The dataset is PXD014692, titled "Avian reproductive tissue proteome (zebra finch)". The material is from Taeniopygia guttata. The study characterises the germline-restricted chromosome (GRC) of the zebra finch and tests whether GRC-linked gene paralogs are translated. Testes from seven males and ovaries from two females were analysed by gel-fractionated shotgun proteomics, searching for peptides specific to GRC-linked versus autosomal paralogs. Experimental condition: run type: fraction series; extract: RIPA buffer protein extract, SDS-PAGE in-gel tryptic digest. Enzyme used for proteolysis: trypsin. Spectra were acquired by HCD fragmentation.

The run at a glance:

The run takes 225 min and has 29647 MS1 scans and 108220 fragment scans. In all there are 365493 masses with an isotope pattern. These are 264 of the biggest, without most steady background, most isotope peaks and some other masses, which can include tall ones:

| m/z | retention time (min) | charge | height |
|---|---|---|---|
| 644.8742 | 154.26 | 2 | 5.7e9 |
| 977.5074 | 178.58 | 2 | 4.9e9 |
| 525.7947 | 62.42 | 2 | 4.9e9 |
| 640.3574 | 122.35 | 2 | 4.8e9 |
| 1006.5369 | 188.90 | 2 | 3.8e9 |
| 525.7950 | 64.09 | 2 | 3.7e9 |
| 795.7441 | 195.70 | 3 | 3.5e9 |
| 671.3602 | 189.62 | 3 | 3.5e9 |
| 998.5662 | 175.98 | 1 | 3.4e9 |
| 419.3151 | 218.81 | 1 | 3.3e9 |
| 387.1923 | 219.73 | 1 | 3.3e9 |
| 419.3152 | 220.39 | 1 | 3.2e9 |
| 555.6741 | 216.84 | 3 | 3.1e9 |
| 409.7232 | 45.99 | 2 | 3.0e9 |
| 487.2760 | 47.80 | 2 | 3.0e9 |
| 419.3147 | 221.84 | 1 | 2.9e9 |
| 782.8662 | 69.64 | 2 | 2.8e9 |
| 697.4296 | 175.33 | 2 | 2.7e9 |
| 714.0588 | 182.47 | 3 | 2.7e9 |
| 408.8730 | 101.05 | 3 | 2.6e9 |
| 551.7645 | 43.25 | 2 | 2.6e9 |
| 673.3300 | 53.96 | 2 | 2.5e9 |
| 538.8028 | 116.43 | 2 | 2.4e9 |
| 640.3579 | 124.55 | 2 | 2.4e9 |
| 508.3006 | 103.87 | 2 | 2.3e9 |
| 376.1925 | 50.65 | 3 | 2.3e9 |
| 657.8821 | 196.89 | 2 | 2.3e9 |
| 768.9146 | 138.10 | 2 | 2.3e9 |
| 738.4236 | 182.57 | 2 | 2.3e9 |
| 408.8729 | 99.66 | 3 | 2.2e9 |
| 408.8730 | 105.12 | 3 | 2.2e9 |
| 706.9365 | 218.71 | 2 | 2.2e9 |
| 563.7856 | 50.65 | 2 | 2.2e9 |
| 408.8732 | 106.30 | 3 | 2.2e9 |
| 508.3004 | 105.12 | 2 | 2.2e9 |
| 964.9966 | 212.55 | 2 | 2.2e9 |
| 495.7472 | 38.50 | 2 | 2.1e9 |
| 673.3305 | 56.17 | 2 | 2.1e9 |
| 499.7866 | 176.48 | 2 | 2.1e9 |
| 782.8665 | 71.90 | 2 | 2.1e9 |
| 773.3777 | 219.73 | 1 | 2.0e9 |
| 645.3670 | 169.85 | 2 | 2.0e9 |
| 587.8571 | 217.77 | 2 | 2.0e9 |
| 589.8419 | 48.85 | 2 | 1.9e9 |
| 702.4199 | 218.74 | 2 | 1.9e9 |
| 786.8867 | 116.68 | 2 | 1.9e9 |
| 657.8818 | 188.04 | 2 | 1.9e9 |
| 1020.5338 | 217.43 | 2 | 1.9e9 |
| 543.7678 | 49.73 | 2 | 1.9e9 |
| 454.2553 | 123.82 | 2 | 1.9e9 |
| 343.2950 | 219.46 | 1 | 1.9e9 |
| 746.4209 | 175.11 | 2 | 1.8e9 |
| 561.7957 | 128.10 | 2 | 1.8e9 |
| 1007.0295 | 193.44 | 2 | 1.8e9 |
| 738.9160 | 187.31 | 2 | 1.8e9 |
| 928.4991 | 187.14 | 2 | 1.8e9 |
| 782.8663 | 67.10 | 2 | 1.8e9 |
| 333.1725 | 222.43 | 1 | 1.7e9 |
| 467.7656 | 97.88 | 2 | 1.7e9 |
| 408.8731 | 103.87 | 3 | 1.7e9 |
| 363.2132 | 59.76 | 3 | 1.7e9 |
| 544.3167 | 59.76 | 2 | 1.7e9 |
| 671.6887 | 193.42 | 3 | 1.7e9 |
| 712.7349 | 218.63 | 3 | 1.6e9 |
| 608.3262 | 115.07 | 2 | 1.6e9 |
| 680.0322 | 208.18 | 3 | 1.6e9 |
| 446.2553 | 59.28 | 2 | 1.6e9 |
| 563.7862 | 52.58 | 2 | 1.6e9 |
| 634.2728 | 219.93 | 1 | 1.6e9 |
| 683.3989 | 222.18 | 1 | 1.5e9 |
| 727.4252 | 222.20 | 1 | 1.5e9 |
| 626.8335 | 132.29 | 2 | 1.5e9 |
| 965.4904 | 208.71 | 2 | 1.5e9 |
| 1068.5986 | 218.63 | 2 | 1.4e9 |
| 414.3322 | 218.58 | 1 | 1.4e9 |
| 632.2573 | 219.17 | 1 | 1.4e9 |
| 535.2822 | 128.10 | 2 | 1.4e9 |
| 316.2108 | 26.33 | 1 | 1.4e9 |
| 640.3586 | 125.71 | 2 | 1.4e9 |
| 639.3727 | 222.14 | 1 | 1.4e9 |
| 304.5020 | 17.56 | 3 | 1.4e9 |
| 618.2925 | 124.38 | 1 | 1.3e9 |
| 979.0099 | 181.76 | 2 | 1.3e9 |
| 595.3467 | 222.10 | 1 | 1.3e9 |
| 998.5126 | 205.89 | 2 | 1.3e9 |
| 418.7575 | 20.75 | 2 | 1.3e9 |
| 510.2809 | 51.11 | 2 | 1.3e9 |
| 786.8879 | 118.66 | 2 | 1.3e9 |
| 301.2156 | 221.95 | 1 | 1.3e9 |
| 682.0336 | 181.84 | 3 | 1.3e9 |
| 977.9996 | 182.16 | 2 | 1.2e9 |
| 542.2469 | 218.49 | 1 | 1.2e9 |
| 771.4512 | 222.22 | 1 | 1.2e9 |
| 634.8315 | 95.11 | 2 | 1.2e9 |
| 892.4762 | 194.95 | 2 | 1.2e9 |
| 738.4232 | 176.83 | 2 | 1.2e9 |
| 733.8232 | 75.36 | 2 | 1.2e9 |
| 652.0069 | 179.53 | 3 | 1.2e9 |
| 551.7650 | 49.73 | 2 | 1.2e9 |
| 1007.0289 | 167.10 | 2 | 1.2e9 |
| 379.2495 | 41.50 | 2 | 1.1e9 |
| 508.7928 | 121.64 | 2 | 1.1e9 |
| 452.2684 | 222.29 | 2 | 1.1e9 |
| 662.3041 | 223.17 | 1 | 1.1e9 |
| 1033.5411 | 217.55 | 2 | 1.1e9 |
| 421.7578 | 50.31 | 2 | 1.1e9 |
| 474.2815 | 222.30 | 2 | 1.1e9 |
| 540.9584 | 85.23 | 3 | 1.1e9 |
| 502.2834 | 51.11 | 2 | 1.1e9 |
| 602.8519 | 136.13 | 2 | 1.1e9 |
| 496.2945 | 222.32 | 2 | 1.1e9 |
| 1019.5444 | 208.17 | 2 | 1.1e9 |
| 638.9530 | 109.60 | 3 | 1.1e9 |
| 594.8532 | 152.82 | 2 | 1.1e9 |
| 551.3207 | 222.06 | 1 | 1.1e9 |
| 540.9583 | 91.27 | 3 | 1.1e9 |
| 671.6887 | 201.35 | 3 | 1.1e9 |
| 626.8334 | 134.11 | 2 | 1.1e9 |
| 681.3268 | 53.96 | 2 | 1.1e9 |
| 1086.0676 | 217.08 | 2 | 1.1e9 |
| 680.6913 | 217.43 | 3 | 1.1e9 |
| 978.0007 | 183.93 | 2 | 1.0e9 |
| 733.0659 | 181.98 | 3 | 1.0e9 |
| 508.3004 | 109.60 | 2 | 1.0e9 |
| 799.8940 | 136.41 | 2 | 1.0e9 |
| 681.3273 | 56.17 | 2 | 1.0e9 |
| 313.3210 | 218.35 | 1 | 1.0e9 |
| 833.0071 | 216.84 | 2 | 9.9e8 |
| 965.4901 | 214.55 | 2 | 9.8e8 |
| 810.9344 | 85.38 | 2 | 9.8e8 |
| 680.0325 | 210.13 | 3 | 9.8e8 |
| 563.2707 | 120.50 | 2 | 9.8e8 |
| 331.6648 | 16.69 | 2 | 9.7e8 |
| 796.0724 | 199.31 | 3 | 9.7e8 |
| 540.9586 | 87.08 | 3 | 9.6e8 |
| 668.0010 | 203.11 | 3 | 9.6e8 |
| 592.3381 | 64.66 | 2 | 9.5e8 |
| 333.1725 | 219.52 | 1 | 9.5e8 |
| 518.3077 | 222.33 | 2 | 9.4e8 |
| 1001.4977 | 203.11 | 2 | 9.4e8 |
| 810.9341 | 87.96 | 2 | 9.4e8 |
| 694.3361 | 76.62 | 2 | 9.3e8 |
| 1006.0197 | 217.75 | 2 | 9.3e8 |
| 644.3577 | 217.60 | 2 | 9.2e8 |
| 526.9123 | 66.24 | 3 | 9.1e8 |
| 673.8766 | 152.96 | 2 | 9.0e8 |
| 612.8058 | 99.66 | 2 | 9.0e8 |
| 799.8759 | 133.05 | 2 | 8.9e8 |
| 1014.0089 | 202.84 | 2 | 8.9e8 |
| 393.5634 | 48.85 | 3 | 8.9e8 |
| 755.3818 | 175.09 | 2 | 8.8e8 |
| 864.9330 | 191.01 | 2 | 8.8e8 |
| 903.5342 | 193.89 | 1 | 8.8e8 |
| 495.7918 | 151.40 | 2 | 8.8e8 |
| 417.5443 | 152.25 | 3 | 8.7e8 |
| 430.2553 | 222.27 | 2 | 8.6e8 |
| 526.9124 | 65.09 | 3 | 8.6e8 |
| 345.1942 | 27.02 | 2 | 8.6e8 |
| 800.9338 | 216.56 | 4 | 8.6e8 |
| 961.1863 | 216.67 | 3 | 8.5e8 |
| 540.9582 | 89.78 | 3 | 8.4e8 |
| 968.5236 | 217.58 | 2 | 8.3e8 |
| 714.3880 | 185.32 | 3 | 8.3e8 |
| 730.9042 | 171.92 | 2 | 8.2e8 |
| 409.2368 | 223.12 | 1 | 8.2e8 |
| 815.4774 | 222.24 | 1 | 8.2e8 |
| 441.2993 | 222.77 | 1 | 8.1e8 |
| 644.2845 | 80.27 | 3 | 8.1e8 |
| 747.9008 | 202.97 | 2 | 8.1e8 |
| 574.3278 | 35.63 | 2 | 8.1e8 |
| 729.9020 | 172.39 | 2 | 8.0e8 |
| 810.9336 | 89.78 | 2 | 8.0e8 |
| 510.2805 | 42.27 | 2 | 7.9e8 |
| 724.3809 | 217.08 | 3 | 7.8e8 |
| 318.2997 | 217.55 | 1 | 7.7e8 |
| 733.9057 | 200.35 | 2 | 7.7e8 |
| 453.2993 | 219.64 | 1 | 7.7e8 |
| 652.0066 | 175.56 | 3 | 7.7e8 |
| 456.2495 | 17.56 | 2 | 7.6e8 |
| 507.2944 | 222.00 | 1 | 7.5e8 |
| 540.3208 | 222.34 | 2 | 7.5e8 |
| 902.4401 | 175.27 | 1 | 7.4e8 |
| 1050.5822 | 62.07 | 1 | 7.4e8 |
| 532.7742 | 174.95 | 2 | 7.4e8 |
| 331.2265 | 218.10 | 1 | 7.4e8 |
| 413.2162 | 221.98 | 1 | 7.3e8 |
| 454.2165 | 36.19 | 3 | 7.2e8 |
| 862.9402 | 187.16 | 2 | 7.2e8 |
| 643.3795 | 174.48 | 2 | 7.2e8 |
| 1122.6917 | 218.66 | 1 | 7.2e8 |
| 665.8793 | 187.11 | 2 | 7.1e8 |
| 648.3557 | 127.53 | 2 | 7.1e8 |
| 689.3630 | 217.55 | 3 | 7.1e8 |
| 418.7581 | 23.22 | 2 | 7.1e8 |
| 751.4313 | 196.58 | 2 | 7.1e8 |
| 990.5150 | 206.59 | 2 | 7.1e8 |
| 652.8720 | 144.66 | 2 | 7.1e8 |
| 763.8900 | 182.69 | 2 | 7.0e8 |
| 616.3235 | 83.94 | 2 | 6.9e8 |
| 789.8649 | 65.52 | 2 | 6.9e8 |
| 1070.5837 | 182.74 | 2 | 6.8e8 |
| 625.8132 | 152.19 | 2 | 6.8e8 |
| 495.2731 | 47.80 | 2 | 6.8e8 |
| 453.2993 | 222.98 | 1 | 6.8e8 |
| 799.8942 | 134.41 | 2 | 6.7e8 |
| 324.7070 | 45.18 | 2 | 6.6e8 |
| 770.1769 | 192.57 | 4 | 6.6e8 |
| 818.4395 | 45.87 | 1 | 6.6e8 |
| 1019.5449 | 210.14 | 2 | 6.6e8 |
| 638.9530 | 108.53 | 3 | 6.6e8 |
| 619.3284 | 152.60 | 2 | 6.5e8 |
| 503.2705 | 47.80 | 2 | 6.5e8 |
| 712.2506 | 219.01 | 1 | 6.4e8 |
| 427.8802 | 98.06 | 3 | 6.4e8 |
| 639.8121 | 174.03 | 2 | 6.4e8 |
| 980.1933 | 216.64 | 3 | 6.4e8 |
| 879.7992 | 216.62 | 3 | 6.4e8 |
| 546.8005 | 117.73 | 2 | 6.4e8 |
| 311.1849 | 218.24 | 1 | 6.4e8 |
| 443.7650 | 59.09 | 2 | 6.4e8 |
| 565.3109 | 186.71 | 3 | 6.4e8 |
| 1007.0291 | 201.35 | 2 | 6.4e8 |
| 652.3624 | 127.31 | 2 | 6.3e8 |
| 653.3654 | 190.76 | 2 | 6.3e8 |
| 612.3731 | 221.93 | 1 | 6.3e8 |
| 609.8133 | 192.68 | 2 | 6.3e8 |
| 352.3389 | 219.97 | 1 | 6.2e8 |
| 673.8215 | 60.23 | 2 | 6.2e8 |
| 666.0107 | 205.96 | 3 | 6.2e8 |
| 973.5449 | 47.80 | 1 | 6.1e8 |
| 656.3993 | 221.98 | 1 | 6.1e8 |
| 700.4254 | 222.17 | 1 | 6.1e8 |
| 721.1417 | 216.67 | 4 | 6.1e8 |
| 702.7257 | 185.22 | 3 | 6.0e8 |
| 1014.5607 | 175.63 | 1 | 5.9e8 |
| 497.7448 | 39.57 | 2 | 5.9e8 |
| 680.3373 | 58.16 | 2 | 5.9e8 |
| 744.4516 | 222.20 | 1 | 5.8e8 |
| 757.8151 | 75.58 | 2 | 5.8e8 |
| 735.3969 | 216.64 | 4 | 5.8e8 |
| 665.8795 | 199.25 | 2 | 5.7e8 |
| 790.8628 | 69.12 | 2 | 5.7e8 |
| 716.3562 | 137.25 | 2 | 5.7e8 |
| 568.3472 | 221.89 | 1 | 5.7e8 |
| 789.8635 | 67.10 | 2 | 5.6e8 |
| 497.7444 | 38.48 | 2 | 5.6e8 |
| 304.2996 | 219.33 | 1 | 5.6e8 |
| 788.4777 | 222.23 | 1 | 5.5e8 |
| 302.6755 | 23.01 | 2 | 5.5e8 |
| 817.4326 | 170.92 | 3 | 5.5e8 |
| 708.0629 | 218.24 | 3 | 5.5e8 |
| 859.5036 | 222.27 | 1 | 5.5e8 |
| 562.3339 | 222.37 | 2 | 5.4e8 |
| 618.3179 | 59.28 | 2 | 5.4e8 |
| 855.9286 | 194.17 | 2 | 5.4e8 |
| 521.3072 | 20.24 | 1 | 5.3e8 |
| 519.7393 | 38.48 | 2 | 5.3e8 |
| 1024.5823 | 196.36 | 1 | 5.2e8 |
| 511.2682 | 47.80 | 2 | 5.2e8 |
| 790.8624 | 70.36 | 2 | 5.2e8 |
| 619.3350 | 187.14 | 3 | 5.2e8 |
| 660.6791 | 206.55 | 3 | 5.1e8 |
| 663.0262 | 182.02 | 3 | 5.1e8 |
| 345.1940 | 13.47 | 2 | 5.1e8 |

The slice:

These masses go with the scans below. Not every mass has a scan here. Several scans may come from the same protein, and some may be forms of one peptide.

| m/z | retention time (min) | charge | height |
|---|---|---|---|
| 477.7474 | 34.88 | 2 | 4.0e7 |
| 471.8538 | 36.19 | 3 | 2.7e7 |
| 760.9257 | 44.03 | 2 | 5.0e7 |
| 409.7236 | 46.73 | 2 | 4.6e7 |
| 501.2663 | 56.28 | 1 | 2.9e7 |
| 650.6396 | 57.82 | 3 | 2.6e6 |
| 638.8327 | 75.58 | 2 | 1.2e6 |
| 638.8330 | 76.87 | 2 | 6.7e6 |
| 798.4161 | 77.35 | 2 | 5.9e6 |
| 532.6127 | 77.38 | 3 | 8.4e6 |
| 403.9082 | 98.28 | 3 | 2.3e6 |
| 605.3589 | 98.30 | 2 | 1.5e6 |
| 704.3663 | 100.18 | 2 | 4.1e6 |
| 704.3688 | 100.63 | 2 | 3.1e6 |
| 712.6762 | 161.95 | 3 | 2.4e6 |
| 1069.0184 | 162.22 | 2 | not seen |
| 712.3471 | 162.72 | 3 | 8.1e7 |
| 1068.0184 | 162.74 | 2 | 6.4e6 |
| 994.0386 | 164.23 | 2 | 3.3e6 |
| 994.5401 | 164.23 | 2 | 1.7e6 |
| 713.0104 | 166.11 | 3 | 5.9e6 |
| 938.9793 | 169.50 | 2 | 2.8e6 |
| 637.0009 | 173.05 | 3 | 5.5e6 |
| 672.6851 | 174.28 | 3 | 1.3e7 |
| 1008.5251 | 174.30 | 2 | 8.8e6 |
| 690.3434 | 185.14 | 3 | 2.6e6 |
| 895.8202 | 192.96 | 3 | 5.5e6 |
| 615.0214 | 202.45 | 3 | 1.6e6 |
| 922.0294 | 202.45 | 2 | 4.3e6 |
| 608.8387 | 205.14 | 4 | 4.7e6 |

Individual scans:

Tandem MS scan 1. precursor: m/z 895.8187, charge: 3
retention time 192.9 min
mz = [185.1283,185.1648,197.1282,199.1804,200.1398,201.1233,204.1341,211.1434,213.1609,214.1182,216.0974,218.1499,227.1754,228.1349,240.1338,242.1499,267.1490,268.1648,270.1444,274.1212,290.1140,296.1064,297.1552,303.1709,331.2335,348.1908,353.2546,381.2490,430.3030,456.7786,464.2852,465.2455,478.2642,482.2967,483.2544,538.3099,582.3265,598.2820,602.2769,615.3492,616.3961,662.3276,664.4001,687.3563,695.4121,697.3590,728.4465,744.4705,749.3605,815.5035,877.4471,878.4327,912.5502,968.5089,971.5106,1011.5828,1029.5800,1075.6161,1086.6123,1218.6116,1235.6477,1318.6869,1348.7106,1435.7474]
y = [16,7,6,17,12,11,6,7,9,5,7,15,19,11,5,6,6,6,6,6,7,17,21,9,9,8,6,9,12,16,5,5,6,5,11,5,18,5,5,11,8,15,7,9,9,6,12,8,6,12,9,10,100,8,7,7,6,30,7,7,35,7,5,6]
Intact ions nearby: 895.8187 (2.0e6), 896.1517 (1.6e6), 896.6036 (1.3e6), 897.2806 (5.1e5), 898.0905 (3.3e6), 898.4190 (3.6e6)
Assigned peaks:
185.1283,b2
185.1648,internal-VI-CO
200.1398,y2-H2O
201.1233,y2-NH3
211.1434,internal-PL
213.1609,internal-VI
216.0974,internal-QS
218.1499,y2
268.1648,internal-PLG
274.1212,internal-IC[Carbamidomethyl]
297.1552,internal-PAQ
331.2335,y3
348.1908,b3
381.2490,internal-PLGL
430.3030,y4
456.7786,y9++
482.2967,internal-PLGLT
483.2544,internal-PAQSV
538.3099,y10++
582.3265,internal-PAQSVV
615.3492,b6
616.3961,y6
728.4465,b7
744.4705,y7
815.5035,y8
912.5502,y9
1011.5828,b10-H2O
1029.5800,b10
1075.6161,y10
1086.6123,b11
1218.6116,y11-NH3
1235.6477,y11
1318.6869,b13-H2O
1348.7106,y12
1435.7474,y13
Rank 1: IAYPLGLTTVGYSIC[Carbamidomethyl]YPAQSVVIAK selected as M+1 (confidence 99%)

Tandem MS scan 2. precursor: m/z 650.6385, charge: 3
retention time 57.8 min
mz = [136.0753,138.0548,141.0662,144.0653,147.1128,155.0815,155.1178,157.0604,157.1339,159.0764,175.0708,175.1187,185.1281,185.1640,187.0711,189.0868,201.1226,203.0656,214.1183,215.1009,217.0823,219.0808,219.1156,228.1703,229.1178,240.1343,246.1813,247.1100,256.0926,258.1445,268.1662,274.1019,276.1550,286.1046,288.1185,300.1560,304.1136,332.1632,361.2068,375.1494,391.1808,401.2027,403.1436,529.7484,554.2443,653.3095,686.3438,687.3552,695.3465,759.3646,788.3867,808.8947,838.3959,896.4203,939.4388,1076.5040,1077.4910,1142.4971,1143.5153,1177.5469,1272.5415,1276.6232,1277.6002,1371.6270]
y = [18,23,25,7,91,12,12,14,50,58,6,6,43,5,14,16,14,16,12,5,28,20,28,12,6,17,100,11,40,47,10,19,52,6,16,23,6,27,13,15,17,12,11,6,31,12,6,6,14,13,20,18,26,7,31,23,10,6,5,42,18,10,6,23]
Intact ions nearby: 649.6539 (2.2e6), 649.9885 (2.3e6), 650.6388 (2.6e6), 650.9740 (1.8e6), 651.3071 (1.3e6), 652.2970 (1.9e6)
Assigned peaks:
136.0753,imm(Y)
141.0662,b2-H2O
147.1128,y1
159.0764,b2
175.0708,internal-SD-CO
187.0711,internal-GE
189.0868,internal-DT-CO
201.1226,internal-VT
203.0656,internal-SD
217.0823,internal-DT
256.0926,b3-H2O
258.1445,y2-H2O
274.1019,b3
276.1550,y2
286.1046,internal-SDT-H2O
288.1185,internal-TGE
300.1560,internal-GEL
304.1136,internal-SDT
375.1494,b4
391.1808,y3
401.2027,internal-TGEL
403.1436,internal-DTGE
529.7484,y9-H2O++
554.2443,y4
653.3095,y5
686.3438,y12-H2O++
695.3465,y12++
788.3867,y14++
838.3959,y7
896.4203,y16++
939.4388,y8
1076.5040,y9
1177.5469,y10
1276.6232,y11
Rank 1: ASDTGELVTHTGQVYDEK (confidence 99%)

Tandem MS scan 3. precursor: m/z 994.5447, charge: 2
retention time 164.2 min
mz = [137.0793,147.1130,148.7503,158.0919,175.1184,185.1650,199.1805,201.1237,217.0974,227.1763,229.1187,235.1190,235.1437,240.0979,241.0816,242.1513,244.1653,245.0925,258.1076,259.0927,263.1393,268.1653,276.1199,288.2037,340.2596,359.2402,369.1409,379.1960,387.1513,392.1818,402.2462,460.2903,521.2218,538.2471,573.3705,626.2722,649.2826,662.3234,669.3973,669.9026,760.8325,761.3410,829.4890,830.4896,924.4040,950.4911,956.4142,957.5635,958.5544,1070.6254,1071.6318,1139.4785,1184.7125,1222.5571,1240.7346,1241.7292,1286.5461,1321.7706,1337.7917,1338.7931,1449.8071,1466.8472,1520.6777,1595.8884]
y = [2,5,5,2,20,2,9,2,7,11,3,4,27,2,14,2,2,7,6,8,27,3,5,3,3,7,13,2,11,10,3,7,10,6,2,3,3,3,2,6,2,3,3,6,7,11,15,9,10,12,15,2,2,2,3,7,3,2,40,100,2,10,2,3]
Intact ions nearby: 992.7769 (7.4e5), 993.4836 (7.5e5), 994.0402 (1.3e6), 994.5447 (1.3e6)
Assigned peaks:
158.0919,y1-NH3
175.1184,y1
235.1437,a2
263.1393,b2
268.1653,internal-PGL
288.2037,y2
359.2402,y3
369.1409,internal-EEQ-H2O
387.1513,internal-EEQ
392.1818,b3
460.2903,y4
521.2218,b4
573.3705,y5
649.2826,b5
669.3973,y12++
669.9026,y12++ isotope
829.4890,y7
830.4896,y7 isotope
1070.6254,y9
1071.6318,y9 isotope
1240.7346,y11
1241.7292,y11 isotope
1337.7917,y12
1338.7931,y12 isotope
Rank 1: YVEEQPGLLQQQLTALR selected as M+2 (confidence 90%); YVEEQPGLLQ[Deamidated]QQLTALR selected as M+1 (confidence 5%)
Deamidation and a 13C precursor both add about 1 Da.

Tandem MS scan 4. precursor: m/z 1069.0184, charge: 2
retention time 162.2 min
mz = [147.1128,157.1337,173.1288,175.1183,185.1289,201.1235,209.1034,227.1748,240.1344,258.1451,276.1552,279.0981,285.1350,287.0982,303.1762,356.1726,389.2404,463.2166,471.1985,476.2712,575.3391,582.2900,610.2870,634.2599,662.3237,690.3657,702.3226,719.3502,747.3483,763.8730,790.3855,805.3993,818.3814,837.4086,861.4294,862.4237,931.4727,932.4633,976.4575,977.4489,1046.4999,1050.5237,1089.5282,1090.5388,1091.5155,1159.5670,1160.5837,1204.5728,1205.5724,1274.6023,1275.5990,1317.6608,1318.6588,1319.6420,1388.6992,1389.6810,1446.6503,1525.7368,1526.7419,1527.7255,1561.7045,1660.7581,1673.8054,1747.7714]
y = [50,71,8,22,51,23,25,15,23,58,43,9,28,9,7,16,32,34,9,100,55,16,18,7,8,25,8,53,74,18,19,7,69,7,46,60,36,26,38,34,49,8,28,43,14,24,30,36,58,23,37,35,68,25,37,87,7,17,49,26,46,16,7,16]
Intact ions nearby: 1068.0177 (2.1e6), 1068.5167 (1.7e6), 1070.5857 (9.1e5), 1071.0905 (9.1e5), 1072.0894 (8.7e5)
Assigned peaks:
147.1128,y1
157.1337,a2
173.1288,internal-SL-CO
185.1289,b2
201.1235,internal-SL
209.1034,internal-HA
258.1451,y2-H2O
276.1552,y2
279.0981,internal-YD
285.1350,internal-FH
356.1726,internal-FHA
389.2404,y3
463.2166,b4
471.1985,internal-DFHA
476.2712,y4
575.3391,y5
582.2900,a5
610.2870,b5
690.3657,y6
719.3502,a6
747.3483,b6
763.8730,y14++
790.3855,a7
805.3993,y7
818.3814,b7
837.4086,y15++
862.4237,y8
931.4727,b8
976.4575,y17++
977.4489,y9
1046.4999,b9
1090.5388,y10
1159.5670,b10
1205.5724,y11
1274.6023,b11
1275.5990,b11 isotope
1318.6588,y12
1389.6810,y13
1446.6503,b13
1526.7419,y14
1561.7045,b14
1660.7581,b15
1673.8054,y15
1747.7714,b16
Rank 1: AIYDFHALDIDGN[Deamidated]DVSLEK selected as M+1 (confidence 90%)

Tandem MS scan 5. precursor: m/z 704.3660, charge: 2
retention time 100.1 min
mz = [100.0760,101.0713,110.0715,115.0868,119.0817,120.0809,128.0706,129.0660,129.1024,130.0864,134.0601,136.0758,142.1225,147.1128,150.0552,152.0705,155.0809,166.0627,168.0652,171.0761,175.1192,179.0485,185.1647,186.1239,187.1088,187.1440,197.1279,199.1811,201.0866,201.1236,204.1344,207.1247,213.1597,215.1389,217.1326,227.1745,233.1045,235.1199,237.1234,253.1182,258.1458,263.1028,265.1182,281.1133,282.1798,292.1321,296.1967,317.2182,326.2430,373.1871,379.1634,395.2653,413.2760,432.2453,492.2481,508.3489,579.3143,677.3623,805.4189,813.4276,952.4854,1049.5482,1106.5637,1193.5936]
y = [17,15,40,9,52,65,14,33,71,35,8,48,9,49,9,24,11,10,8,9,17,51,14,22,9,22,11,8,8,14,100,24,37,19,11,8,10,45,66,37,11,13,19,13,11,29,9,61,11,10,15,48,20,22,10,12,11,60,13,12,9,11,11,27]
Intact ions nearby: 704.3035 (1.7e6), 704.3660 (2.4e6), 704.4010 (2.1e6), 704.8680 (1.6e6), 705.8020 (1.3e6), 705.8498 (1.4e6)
Assigned peaks:
101.0713,imm(Q)
120.0809,imm(F)
136.0758,imm(Y)
175.1192,y1
187.1440,a2
197.1279,b2-H2O
215.1389,b2
373.1871,internal-PFQ
677.3623,y5
805.4189,y6
952.4854,y7
1049.5482,y8
1106.5637,y9
1193.5936,y10
Rank 1: ITSGPFQPELYR (confidence 99%)

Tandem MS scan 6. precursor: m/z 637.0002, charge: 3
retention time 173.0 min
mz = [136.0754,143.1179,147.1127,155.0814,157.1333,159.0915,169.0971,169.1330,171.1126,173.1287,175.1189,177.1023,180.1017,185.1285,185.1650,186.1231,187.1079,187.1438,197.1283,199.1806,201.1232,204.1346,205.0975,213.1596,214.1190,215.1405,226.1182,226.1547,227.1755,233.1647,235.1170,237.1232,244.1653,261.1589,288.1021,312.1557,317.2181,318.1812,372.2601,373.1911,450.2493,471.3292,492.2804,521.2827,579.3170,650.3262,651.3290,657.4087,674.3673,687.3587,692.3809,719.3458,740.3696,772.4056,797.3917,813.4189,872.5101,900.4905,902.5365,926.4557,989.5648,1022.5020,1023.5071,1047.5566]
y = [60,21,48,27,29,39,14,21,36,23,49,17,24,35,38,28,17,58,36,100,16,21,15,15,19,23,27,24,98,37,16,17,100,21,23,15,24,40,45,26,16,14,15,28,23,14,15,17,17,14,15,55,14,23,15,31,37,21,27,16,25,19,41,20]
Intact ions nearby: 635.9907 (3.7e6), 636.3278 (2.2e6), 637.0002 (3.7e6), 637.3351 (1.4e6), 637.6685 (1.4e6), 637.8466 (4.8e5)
Assigned peaks:
143.1179,a2
147.1127,y1
159.0915,imm(W)
171.1126,b2
226.1547,y2-H2O
244.1653,y2
318.1812,b3
372.2601,y3
471.3292,y4
657.4087,y5
900.4905,y7
1047.5566,y8
Rank 1: LGFLTSDQFDQWVKPK (confidence 99%)

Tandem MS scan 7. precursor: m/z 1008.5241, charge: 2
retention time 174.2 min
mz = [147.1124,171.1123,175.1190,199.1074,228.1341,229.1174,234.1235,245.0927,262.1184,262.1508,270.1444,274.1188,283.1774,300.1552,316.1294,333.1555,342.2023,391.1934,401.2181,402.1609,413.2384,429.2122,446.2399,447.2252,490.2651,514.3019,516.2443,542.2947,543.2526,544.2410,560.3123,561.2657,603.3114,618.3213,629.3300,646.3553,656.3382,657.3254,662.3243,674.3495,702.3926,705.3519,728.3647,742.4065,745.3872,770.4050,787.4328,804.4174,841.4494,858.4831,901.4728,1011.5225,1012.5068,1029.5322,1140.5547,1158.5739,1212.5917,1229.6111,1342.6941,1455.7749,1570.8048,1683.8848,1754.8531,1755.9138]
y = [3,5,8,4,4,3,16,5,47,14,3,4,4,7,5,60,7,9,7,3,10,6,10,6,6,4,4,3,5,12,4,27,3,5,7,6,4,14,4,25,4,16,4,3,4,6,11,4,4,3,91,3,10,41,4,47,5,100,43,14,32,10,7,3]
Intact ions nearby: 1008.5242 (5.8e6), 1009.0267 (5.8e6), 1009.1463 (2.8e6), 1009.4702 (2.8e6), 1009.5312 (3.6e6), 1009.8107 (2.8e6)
Assigned peaks:
175.1190,y1
228.1341,internal-QV
229.1174,internal-ID
234.1235,a2
245.0927,b2-NH3
262.1184,b2
262.1508,y2
300.1552,internal-AID
316.1294,b3-NH3
333.1555,b3
342.2023,internal-IDL
391.1934,y3
413.2384,internal-AIDL
429.2122,b4-NH3
446.2399,b4
447.2252,internal-FAID
490.2651,y4
543.2526,b5-H2O
544.2410,b5-NH3
561.2657,b5
618.3213,y5
646.3553,a6
656.3382,b6-H2O
657.3254,b6-NH3
674.3495,b6
705.3519,y6
770.4050,b7-NH3
787.4328,b7
804.4174,y7
841.4494,b8-NH3
901.4728,y8
1011.5225,y9-H2O
1012.5068,y9-NH3
1029.5322,y9
1140.5547,y10-H2O
1158.5739,y10
1212.5917,y11-NH3
1229.6111,y11
1342.6941,y12
1455.7749,y13
1570.8048,y14
1683.8848,y15
Rank 1: NFAIDLIAEQPVSQVESR (confidence 99%)

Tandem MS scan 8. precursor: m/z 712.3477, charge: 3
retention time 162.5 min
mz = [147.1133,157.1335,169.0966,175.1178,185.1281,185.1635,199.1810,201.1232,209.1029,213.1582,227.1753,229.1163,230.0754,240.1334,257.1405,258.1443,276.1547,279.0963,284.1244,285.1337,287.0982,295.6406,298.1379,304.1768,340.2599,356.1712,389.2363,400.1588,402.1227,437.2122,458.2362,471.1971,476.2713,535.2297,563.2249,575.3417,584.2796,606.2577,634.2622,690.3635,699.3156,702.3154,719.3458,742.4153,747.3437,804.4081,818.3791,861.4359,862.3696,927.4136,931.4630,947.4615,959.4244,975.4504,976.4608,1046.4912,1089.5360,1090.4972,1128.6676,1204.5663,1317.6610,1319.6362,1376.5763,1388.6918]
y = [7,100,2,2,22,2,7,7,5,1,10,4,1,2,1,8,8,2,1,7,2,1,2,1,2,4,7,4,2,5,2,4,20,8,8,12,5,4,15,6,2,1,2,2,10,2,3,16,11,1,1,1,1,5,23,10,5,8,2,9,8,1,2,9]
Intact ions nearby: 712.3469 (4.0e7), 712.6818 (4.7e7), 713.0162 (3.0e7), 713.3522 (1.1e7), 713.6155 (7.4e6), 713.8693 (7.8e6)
Assigned peaks:
147.1133,y1
157.1335,a2
185.1281,b2
201.1232,internal-SL
209.1029,internal-HA
229.1163,internal-LD
230.0754,internal-ND
257.1405,internal-FH-CO
258.1443,y2-H2O
276.1547,y2
279.0963,internal-YD
285.1337,internal-FH
287.0982,internal-DGN
356.1712,internal-FHA
389.2363,y3
400.1588,internal-DFH
402.1227,internal-DGND
437.2122,internal-HALD
471.1971,internal-DFHA
476.2713,y4
563.2249,internal-YDFH
575.3417,y5
690.3635,y6
719.3458,a6
747.3437,b6
804.4081,y7
818.3791,b7
861.4359,y8
931.4630,b8
959.4244,y9-NH3
976.4608,y9
1046.4912,b9
1089.5360,y10
1204.5663,y11
1317.6610,y12
1388.6918,y13
Rank 1: AIYDFHALDIDGNDVSLEK (confidence 99%)

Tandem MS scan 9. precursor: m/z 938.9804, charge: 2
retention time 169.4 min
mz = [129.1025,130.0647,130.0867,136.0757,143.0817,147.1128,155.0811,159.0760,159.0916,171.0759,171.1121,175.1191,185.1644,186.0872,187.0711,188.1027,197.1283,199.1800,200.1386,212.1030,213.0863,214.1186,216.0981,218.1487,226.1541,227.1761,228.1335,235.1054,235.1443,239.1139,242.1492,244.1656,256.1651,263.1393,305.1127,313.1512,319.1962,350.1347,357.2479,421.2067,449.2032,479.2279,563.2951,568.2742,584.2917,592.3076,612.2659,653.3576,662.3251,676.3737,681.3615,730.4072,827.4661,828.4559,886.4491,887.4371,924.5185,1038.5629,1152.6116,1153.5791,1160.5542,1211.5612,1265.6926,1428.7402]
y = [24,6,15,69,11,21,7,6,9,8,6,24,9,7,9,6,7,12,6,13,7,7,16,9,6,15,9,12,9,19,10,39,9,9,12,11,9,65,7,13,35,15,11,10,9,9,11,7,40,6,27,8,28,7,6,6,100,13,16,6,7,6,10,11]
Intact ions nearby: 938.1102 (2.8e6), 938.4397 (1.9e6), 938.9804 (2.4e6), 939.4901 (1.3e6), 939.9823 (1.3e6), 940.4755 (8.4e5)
Assigned peaks:
129.1025,y1-H2O
130.0867,y1-NH3
136.0757,imm(Y)
147.1128,y1
159.0760,a2
187.0711,b2
200.1386,internal-LN-CO
212.1030,internal-NP
226.1541,y2-H2O
228.1335,internal-LN
235.1054,internal-AY
235.1443,internal-YV-CO
244.1656,y2
263.1393,internal-YV
350.1347,b3
357.2479,y3
421.2067,a4
449.2032,b4
568.2742,internal-PPPEF
612.2659,b5
681.3615,internal-PPPEFL
730.4072,y6
827.4661,y7
924.5185,y8
1038.5629,y9
1152.6116,y10
1265.6926,y11
1428.7402,y12
Rank 1: DAYVYLNNPPPEFLPK (confidence 99%)

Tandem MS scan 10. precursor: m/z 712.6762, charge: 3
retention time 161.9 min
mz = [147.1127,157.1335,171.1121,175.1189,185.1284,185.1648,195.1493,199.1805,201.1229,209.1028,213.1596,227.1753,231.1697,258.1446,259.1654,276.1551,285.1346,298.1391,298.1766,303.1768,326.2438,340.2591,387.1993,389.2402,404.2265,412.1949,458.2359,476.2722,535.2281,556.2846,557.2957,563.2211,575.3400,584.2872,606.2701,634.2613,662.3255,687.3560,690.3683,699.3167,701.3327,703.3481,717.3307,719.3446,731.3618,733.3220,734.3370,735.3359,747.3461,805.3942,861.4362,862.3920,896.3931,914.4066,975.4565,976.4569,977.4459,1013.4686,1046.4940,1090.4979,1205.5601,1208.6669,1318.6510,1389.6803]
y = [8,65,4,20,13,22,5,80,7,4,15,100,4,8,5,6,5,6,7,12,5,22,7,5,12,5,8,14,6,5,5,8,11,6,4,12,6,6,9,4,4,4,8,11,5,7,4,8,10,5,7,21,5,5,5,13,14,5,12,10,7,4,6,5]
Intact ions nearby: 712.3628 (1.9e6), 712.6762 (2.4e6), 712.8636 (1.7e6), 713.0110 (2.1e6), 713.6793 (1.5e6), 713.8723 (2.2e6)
Relative to scan 8, the neutral mass is about 0.99 Da heavier. The peaks in common include that scan's b6, b9, y1, y2, y3, y4, y5 and y6. Shifted by that mass: scan 8's y7 to 805.3942, y9 to 977.4459, y11 to 1205.5601, y12 to 1318.6510, y13 to 1389.6803.
Assigned peaks:
147.1127,y1
157.1335,a2
185.1284,b2
258.1446,y2-H2O
276.1551,y2
389.2402,y3
476.2722,y4
575.3400,y5
690.3683,y6
747.3461,b6
805.3942,y7
976.4569,y17++
977.4459,y9
1046.4940,b9
1205.5601,y11
1318.6510,y12
1389.6803,y13
Rank 1: AIYDFHALDIDGN[Deamidated]DVSLEK (confidence 95%)

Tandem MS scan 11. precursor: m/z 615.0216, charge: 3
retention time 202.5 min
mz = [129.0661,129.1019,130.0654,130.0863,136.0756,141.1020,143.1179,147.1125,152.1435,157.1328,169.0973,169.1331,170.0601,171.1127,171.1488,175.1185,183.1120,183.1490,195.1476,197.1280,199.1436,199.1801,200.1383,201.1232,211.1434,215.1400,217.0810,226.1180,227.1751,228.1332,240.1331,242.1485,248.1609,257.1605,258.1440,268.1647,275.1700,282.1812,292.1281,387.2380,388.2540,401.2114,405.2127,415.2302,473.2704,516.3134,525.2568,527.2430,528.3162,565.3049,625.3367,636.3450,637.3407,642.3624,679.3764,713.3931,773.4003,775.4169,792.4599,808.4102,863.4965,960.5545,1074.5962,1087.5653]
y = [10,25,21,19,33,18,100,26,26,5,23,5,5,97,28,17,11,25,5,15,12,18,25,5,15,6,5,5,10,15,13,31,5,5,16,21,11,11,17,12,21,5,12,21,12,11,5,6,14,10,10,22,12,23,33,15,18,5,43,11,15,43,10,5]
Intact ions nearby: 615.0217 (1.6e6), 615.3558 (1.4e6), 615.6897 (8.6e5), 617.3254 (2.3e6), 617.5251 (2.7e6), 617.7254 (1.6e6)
Assigned peaks:
129.1019,y1-H2O
130.0863,y1-NH3
136.0756,imm(Y)
141.1020,internal-AP-CO
143.1179,a2
147.1125,y1
169.0973,internal-AP
171.1127,b2
183.1490,internal-PL-CO
200.1383,internal-LN-CO
211.1434,internal-PL
228.1332,internal-LN
242.1485,b3
257.1605,y2-H2O
258.1440,y2-NH3
268.1647,internal-PLG
275.1700,y2
282.1812,internal-LAP
292.1281,internal-YQ
388.2540,y3
405.2127,internal-LYQ
415.2302,internal-PLGF
516.3134,y4
528.3162,internal-PLGFL
642.3624,internal-PLGFLN
679.3764,y5
792.4599,y6
863.4965,y7
960.5545,y8
1074.5962,y9
Rank 1: GLAPLGFLNPALYQLQK (confidence 99%)

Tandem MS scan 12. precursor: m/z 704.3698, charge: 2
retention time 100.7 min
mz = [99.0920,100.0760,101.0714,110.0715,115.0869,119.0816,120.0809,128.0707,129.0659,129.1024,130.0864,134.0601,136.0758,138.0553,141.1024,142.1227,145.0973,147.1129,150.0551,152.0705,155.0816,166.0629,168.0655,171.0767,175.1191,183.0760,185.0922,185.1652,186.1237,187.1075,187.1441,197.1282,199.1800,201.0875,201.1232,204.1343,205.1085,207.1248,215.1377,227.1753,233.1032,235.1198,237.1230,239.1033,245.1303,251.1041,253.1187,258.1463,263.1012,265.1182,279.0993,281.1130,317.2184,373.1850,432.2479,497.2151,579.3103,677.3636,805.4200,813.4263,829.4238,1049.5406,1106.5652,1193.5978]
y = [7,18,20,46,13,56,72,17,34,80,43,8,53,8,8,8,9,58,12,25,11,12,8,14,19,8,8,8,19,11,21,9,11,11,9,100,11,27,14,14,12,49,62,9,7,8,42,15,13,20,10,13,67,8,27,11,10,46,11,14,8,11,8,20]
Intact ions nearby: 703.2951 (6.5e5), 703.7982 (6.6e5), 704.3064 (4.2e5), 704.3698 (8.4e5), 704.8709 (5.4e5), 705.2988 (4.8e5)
The same precursor as scan 5. The peaks in common include scan 5's b2, y1, y5, y6, y8, y9 and y10.
Assigned peaks:
101.0714,imm(Q)
120.0809,imm(F)
136.0758,imm(Y)
175.1191,y1
187.1441,a2
197.1282,b2-H2O
215.1377,b2
677.3636,y5
805.4200,y6
1049.5406,y8
1106.5652,y9
1193.5978,y10
Rank 1: ITSGPFQPELYR (confidence 99%)

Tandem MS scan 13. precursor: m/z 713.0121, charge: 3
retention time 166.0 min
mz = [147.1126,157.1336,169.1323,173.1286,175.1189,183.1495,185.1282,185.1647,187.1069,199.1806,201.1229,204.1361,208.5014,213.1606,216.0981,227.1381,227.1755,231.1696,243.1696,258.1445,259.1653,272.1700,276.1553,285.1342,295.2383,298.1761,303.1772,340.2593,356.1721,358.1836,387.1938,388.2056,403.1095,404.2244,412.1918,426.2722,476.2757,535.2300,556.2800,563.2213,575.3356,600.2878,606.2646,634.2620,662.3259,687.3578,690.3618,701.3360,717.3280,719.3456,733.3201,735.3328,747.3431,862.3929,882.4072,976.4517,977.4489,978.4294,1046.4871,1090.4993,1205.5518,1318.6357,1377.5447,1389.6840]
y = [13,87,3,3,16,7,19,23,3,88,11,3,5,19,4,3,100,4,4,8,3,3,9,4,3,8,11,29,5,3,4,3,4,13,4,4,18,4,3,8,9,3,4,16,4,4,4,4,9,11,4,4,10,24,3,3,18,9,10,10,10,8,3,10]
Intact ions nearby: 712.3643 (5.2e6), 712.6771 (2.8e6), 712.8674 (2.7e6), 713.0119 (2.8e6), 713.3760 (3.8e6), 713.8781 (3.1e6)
Assigned peaks:
147.1126,y1
157.1336,a2
185.1282,b2
258.1445,y2-H2O
276.1553,y2
356.1721,internal-FHA
403.1095,internal-DGN[Deamidated]D
476.2757,y4
563.2213,internal-YDFH
575.3356,y5
690.3618,y6
719.3456,a6
747.3431,b6
976.4517,y17++
977.4489,y9
1046.4871,b9
1205.5518,y11
1318.6357,y12
1389.6840,y13
Rank 1: AIYDFHALDIDGN[Deamidated]DVSLEK selected as M+1 (confidence 90%)

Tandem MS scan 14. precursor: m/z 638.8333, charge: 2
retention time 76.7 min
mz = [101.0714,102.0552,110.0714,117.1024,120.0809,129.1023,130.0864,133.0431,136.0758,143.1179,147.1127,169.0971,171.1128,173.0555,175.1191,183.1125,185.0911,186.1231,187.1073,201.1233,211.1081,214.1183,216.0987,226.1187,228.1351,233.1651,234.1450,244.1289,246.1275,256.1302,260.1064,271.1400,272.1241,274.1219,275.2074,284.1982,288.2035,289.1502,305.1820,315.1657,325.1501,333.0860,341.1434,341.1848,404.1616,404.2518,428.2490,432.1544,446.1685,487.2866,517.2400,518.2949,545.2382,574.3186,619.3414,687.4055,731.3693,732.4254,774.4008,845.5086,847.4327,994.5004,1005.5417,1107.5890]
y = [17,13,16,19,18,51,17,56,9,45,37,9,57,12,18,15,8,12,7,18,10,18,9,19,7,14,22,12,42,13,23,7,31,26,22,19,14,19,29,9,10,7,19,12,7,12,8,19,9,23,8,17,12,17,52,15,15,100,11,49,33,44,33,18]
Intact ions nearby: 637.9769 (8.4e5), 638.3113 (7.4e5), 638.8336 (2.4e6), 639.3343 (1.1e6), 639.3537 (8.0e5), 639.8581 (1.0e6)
Assigned peaks:
129.1023,y1-H2O
130.0864,y1-NH3
133.0431,imm(C(cam))
147.1127,y1
173.0555,b2
234.1450,y2
244.1289,a3
272.1241,b3
305.1820,y3
315.1657,internal-TNV
404.1616,a4
404.2518,y4
428.2490,internal-ITNV
432.1544,b4
517.2400,a5
518.2949,y5
545.2382,b5
619.3414,y6
732.4254,y7
845.5086,y8
1005.5417,y9
Rank 1: GDVC[Carbamidomethyl]IITNVASK (confidence 99%)
Probable second peptide in the scan: AVIFC[Carbamidomethyl]LSPDKK, 2+, precursor 639.35. Ions: b2 171.1128, y2 275.2074, b3 284.1982, y4 487.2866, y5 574.3186, y6 687.4055, y7 847.4327, y8 994.5004, y9 1107.5890

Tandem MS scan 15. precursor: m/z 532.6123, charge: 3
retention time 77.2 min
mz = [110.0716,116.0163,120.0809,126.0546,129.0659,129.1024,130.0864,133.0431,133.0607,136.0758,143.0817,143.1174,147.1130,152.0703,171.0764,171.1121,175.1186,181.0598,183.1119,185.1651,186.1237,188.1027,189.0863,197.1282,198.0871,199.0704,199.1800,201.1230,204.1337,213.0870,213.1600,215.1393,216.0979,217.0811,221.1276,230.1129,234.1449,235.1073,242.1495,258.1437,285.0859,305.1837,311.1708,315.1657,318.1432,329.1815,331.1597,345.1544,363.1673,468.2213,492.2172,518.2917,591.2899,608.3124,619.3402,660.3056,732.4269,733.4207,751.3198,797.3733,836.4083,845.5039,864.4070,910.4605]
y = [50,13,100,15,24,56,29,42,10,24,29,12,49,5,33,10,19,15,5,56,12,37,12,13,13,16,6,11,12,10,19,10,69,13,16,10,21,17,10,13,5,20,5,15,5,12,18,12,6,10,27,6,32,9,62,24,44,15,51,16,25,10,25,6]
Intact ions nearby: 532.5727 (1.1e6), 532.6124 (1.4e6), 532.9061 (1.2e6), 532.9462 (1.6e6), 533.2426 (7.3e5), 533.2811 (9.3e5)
Compared with scan 14, this peptide measures about 319.16 Da heavier. Shared peaks include that scan's y1, y2, y3, y5, y6, y7 and y8. Shifted by that mass: scan 14's b2 to 492.2172 (b4 here), b3 to 591.2899 (b5 here), b4 to 751.3198 (b6 here), b5 to 864.4070 (b7 here).
Assigned peaks:
129.1024,y1-H2O
130.0864,y1-NH3
133.0431,imm(C(cam))
136.0758,imm(Y)
147.1130,y1
234.1449,y2
258.1437,internal-VAS
305.1837,y3
311.1708,internal-ITN-H2O
315.1657,internal-TNV
329.1815,internal-ITN
492.2172,b4
518.2917,y5
591.2899,b5
619.3402,y6
732.4269,y7
751.3198,b6
836.4083,a7
845.5039,y8
864.4070,b7
Rank 1: YRGDVC[Carbamidomethyl]IITNVASK (confidence 99%)

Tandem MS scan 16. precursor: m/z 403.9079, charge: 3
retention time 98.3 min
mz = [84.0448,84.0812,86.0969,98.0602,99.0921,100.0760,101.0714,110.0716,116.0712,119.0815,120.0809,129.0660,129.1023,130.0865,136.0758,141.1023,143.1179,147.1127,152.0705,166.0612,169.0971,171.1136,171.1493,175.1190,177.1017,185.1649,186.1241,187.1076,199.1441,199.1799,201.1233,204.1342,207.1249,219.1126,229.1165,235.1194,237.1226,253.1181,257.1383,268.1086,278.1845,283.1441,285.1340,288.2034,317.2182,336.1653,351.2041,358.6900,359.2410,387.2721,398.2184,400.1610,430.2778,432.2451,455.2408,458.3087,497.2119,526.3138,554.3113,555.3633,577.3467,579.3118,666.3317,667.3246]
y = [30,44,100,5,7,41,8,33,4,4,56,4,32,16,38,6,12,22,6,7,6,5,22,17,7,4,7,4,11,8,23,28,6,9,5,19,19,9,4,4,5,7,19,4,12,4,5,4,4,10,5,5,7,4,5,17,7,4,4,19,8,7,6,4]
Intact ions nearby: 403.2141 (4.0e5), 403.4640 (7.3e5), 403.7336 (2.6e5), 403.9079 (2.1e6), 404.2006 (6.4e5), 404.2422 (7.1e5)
Assigned peaks:
86.0969,imm(L/I)
110.0716,imm(H)
120.0809,imm(F)
175.1190,y1
257.1383,a2
278.1845,y5++
285.1340,b2
288.2034,y2
387.2721,y3
398.2184,b3
455.2408,b4
458.3087,y4
526.3138,a5
554.3113,b5
555.3633,y5
Rank 1: FHLGVTPAVLR (confidence 99%)

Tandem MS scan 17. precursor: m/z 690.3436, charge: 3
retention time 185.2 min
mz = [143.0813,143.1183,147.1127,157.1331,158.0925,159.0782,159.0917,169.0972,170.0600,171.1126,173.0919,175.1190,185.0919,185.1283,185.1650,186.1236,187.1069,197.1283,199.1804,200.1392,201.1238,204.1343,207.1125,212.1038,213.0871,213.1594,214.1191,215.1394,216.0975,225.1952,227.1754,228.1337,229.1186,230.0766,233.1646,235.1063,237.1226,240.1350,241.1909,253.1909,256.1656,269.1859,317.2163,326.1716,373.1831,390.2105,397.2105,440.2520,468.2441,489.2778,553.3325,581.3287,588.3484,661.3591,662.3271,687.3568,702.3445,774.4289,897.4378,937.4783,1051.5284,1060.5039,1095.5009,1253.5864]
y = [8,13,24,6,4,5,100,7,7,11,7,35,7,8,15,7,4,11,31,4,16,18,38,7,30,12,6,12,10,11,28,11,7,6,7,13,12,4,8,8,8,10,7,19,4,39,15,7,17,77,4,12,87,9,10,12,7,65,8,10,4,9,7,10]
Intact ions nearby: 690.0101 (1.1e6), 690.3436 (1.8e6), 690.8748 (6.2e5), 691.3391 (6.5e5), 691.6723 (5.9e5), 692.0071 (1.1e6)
Assigned peaks:
143.0813,internal-AA
157.1331,internal-LA-CO
158.0925,y1-NH3
159.0917,imm(W)
175.1190,y1
185.0919,internal-PD-CO
185.1283,internal-LA
201.1238,internal-LS
207.1125,a2
213.0871,internal-PD
216.0975,internal-TN
229.1186,internal-DL
230.0766,internal-DN
235.1063,b2
256.1656,internal-LAA
326.1716,internal-PDL
373.1831,y3-NH3
390.2105,y3
397.2105,internal-PDLA
468.2441,internal-PDLAA
489.2778,y4
581.3287,internal-PDLAAL
588.3484,y5
702.3445,b7
774.4289,y6
937.4783,y7
1051.5284,y8
1253.5864,y10
Rank 1: AYPDLAALSDNYWVVTNR selected as M+1 (confidence 99%)

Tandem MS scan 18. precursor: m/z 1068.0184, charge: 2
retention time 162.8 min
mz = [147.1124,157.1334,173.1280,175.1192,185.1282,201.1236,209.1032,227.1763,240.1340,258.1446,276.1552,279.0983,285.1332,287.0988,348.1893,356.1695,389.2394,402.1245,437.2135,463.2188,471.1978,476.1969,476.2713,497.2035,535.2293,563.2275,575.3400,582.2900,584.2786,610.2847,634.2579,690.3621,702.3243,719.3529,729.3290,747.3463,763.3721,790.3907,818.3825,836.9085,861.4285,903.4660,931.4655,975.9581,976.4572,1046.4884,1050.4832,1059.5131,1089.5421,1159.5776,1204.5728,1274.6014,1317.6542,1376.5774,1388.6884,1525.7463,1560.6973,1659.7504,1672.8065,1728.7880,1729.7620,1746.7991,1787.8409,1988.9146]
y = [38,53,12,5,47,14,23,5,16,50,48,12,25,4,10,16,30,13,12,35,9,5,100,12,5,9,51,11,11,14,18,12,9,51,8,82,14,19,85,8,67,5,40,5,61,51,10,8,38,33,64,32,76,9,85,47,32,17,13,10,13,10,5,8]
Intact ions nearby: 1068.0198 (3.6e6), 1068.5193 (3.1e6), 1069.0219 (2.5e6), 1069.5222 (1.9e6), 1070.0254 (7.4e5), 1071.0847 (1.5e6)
The same neutral mass as scan 8, in a different charge state and at about the same time. Recurring here: scan 8's y5, y6, y8, y9, y10, y11, y12 and y13.
Assigned peaks:
147.1124,y1
157.1334,a2
173.1280,internal-SL-CO
185.1282,b2
201.1236,internal-SL
209.1032,internal-HA
258.1446,y2-H2O
276.1552,y2
279.0983,internal-YD
285.1332,internal-FH
287.0988,internal-DGN
348.1893,b3
356.1695,internal-FHA
389.2394,y3
402.1245,internal-DGND
437.2135,internal-HALD
463.2188,b4
471.1978,internal-DFHA
476.2713,y4
563.2275,internal-YDFH
575.3400,y5
582.2900,a5
610.2847,b5
690.3621,y6
719.3529,a6
729.3290,b6-H2O
747.3463,b6
763.3721,y14++
790.3907,a7
818.3825,b7
836.9085,y15++
861.4285,y8
903.4660,a8
931.4655,b8
975.9581,y17++
976.4572,y9
1046.4884,b9
1059.5131,p-NH3++
1089.5421,y10
1159.5776,b10
1204.5728,y11
1274.6014,b11
1317.6542,y12
1388.6884,y13
1525.7463,y14
1560.6973,b14
1659.7504,b15
1672.8065,y15
1728.7880,b16-H2O
1729.7620,b16-NH3
1746.7991,b16
1787.8409,y16
1988.9146,b18
Rank 1: AIYDFHALDIDGNDVSLEK (confidence 99%)

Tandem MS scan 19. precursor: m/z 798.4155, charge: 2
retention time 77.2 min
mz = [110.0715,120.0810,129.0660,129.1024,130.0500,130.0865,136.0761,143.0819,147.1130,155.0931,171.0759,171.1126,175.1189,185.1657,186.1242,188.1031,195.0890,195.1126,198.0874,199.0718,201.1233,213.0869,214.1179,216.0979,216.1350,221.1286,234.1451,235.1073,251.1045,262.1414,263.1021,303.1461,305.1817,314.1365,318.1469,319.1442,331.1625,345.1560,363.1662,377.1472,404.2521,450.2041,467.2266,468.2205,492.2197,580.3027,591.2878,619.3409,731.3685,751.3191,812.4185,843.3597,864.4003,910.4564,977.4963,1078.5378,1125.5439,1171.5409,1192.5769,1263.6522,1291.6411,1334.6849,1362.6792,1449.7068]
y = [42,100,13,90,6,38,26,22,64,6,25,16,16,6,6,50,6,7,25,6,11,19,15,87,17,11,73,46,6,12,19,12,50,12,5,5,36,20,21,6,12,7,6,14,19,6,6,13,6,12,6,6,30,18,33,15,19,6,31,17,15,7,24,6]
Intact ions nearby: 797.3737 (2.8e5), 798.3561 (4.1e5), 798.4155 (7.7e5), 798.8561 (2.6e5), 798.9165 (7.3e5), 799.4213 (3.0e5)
The same neutral mass as scan 15, at another charge and at about the same time. The peaks in common include scan 15's b4, b5, b6, b7, y1, y2, y3 and y6.
Assigned peaks:
129.1024,y1-H2O
130.0865,y1-NH3
136.0761,imm(Y)
147.1130,y1
216.1350,y2-H2O
234.1451,y2
303.1461,b2-NH3
305.1817,y3
404.2521,y4
492.2197,b4
591.2878,b5
619.3409,y6
751.3191,b6
864.4003,b7
977.4963,b8
1078.5378,b9
1192.5769,b10
1263.6522,a11
1291.6411,b11
1334.6849,a12
1362.6792,b12
1449.7068,b13
Rank 1: YRGDVC[Carbamidomethyl]IITNVASK (confidence 99%)

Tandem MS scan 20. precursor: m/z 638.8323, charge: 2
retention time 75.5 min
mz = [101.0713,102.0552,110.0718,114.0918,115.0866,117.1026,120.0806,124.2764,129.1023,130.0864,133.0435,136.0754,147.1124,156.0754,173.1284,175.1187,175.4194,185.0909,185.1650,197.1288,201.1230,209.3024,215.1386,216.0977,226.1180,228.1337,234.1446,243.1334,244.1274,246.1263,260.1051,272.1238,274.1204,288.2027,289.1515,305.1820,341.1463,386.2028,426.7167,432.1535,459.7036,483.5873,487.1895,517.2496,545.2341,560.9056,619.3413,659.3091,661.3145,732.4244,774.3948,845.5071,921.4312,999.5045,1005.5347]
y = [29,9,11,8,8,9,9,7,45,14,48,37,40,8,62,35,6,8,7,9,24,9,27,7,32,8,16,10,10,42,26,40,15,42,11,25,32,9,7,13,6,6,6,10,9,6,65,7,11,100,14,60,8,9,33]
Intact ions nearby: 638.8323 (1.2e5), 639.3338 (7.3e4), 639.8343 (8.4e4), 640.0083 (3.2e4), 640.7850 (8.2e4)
The same precursor as scan 14. Shared peaks include scan 14's b5, y1, y2, y3, y6, y7, y8 and y9.
Assigned peaks:
129.1023,y1-H2O
130.0864,y1-NH3
133.0435,imm(C(cam))
147.1124,y1
234.1446,y2
244.1274,a3
272.1238,b3
305.1820,y3
386.2028,internal-TNVA
432.1535,b4
545.2341,b5
619.3413,y6
732.4244,y7
845.5071,y8
1005.5347,y9
Rank 1: GDVC[Carbamidomethyl]IITNVASK (confidence 99%)

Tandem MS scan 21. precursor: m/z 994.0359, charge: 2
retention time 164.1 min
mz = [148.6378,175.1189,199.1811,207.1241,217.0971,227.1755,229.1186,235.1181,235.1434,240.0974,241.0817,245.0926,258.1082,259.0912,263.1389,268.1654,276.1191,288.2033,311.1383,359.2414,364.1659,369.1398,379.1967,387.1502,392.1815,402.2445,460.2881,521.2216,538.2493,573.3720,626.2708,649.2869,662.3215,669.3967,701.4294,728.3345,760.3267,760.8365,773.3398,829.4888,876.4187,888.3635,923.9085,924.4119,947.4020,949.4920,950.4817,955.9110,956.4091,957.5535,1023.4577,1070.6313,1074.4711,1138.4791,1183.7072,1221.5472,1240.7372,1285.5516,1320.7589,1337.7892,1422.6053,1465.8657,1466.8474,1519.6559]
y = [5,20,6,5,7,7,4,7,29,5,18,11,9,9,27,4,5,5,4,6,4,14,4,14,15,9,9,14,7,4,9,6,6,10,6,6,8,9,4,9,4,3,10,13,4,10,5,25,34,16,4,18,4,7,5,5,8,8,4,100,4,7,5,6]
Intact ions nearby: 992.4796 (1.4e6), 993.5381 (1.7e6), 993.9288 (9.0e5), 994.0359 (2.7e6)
Assigned peaks:
175.1189,y1
199.1811,internal-LL-CO
227.1755,internal-LL
229.1186,internal-VE
235.1434,a2
240.0974,internal-EQ-H2O
241.0817,internal-EE-H2O
258.1082,internal-EQ
259.0912,internal-EE
263.1389,b2
268.1654,internal-PGL
288.2033,y2
359.2414,y3
369.1398,internal-EEQ-H2O
387.1502,internal-EEQ
392.1815,b3
460.2881,y4
521.2216,b4
573.3720,y5
649.2869,b5
669.3967,y12++
701.4294,y6
829.4888,y7
957.5535,y8
1070.6313,y9
1183.7072,y10
1240.7372,y11
1320.7589,y12-NH3
1337.7892,y12
Rank 1: YVEEQPGLLQQQLTALR selected as M+1 (confidence 99%)

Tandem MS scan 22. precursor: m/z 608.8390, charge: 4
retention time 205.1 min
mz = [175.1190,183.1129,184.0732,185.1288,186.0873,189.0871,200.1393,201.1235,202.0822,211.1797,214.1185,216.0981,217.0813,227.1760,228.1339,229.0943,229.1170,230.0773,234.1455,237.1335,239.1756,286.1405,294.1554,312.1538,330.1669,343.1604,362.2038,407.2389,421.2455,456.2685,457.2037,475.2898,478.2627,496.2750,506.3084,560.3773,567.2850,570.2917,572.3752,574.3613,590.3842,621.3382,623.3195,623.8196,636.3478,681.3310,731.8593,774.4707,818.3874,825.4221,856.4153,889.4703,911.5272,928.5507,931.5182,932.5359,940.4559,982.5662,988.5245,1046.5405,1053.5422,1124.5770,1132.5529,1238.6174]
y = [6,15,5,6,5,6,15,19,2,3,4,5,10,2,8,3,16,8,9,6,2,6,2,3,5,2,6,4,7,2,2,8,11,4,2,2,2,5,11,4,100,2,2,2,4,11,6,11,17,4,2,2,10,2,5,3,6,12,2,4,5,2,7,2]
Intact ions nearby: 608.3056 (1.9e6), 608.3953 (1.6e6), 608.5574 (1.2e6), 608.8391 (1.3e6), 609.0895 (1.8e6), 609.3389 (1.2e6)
Assigned peaks:
201.1235,a2
216.0981,internal-GAS
229.1170,b2
234.1455,y2
286.1405,internal-DLG
294.1554,internal-GVH
362.2038,y4
407.2389,internal-LGVH
456.2685,y9++
475.2898,y5
574.3613,y6
774.4707,y8
911.5272,y9
982.5662,y10
1053.5422,b10
Rank 1: IDLGVHVDGFIANVAHSLVLGASK (confidence 90%)

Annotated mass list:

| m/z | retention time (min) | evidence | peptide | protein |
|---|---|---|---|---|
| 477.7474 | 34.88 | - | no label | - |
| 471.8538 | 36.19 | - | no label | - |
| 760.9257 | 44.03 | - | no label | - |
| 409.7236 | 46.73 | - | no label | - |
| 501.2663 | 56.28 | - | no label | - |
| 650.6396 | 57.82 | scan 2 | ASDTGELVTHTGQVYDEK | NDUFS6 |
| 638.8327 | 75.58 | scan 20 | GDVC[Carbamidomethyl]IITNVASK | Putative glutathione peroxidase 4 (B5G1Z3) |
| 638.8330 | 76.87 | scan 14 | GDVC[Carbamidomethyl]IITNVASK | Putative glutathione peroxidase 4 (B5G1Z3) |
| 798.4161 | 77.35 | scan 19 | YRGDVC[Carbamidomethyl]IITNVASK | Putative glutathione peroxidase 4 (B5G1Z3) |
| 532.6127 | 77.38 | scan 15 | YRGDVC[Carbamidomethyl]IITNVASK | Putative glutathione peroxidase 4 (B5G1Z3) |
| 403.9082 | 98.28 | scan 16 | FHLGVTPAVLR | TPP1 |
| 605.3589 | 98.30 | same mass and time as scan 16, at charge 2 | FHLGVTPAVLR | TPP1 |
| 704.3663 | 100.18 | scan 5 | ITSGPFQPELYR | PA2G4 |
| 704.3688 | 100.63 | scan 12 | ITSGPFQPELYR | PA2G4 |
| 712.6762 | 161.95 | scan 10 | AIYDFHALDIDGN[Deamidated]DVSLEK | Putative glutathione peroxidase 4 (B5G1Z3) |
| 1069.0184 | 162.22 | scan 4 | AIYDFHALDIDGN[Deamidated]DVSLEK selected as M+1 | Putative glutathione peroxidase 4 (B5G1Z3) |
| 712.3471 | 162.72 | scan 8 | AIYDFHALDIDGNDVSLEK | Putative glutathione peroxidase 4 (B5G1Z3) |
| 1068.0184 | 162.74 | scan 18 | AIYDFHALDIDGNDVSLEK | Putative glutathione peroxidase 4 (B5G1Z3) |
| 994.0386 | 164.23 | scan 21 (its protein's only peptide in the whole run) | YVEEQPGLLQQQLTALR selected as M+1 | APOOL (rests on one peptide) |
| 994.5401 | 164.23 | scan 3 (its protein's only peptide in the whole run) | YVEEQPGLLQQQLTALR selected as M+2 | APOOL (rests on one peptide) |
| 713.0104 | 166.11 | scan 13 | AIYDFHALDIDGN[Deamidated]DVSLEK selected as M+1 | Putative glutathione peroxidase 4 (B5G1Z3) |
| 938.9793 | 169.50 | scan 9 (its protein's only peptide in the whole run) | DAYVYLNNPPPEFLPK | APOOL (rests on one peptide) |
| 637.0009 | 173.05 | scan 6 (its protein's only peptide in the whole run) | LGFLTSDQFDQWVKPK | Fumarate hydratase, mitochondrial (H0ZD26) (rests on one peptide) |
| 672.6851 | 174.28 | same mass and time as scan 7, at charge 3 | NFAIDLIAEQPVSQVESR | NDUFS6 |
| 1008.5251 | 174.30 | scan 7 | NFAIDLIAEQPVSQVESR | NDUFS6 |
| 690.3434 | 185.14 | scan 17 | AYPDLAALSDNYWVVTNR selected as M+1 | TPP1 |
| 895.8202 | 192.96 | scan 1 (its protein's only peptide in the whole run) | IAYPLGLTTVGYSIC[Carbamidomethyl]YPAQSVVIAK selected as M+1 | APOOL (rests on one peptide) |
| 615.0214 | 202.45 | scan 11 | GLAPLGFLNPALYQLQK | TPP1 |
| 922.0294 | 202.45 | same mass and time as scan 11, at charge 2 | GLAPLGFLNPALYQLQK | TPP1 |
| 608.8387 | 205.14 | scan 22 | IDLGVHVDGFIANVAHSLVLGASK | PA2G4 |

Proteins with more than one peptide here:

- Scans 1, 3, 9 and 21: 3 peptides of MICOS complex subunit (APOOL, A0A674HPH0). These scans cover residues 58-74, 104-119 and 143-167 of its 280 residues.
- Scans 2 and 7: 2 peptides of NADH dehydrogenase [ubiquinone] iron-sulfur protein 6, mitochondrial (NDUFS6, H0ZDT7). These scans cover residues 36-53 and 70-87 of its 128 residues.
- Scans 4, 8, 10, 13, 14, 15, 18, 19 and 20: 3 peptides of Putative glutathione peroxidase 4 (B5G1Z3). These scans cover residues 52-84 of its 84 residues.
- Scans 5, 12 and 22: 2 peptides of Proliferation-associated 2G4 (PA2G4, A0A674G7Z3). These scans cover residues 108-131 and 333-344 of its 394 residues.
- Scans 11, 16 and 17: 3 peptides of Tripeptidyl-peptidase 1 (TPP1, H0YQR9). These scans cover residues 203-213, 455-472 and 503-519 of its 574 residues.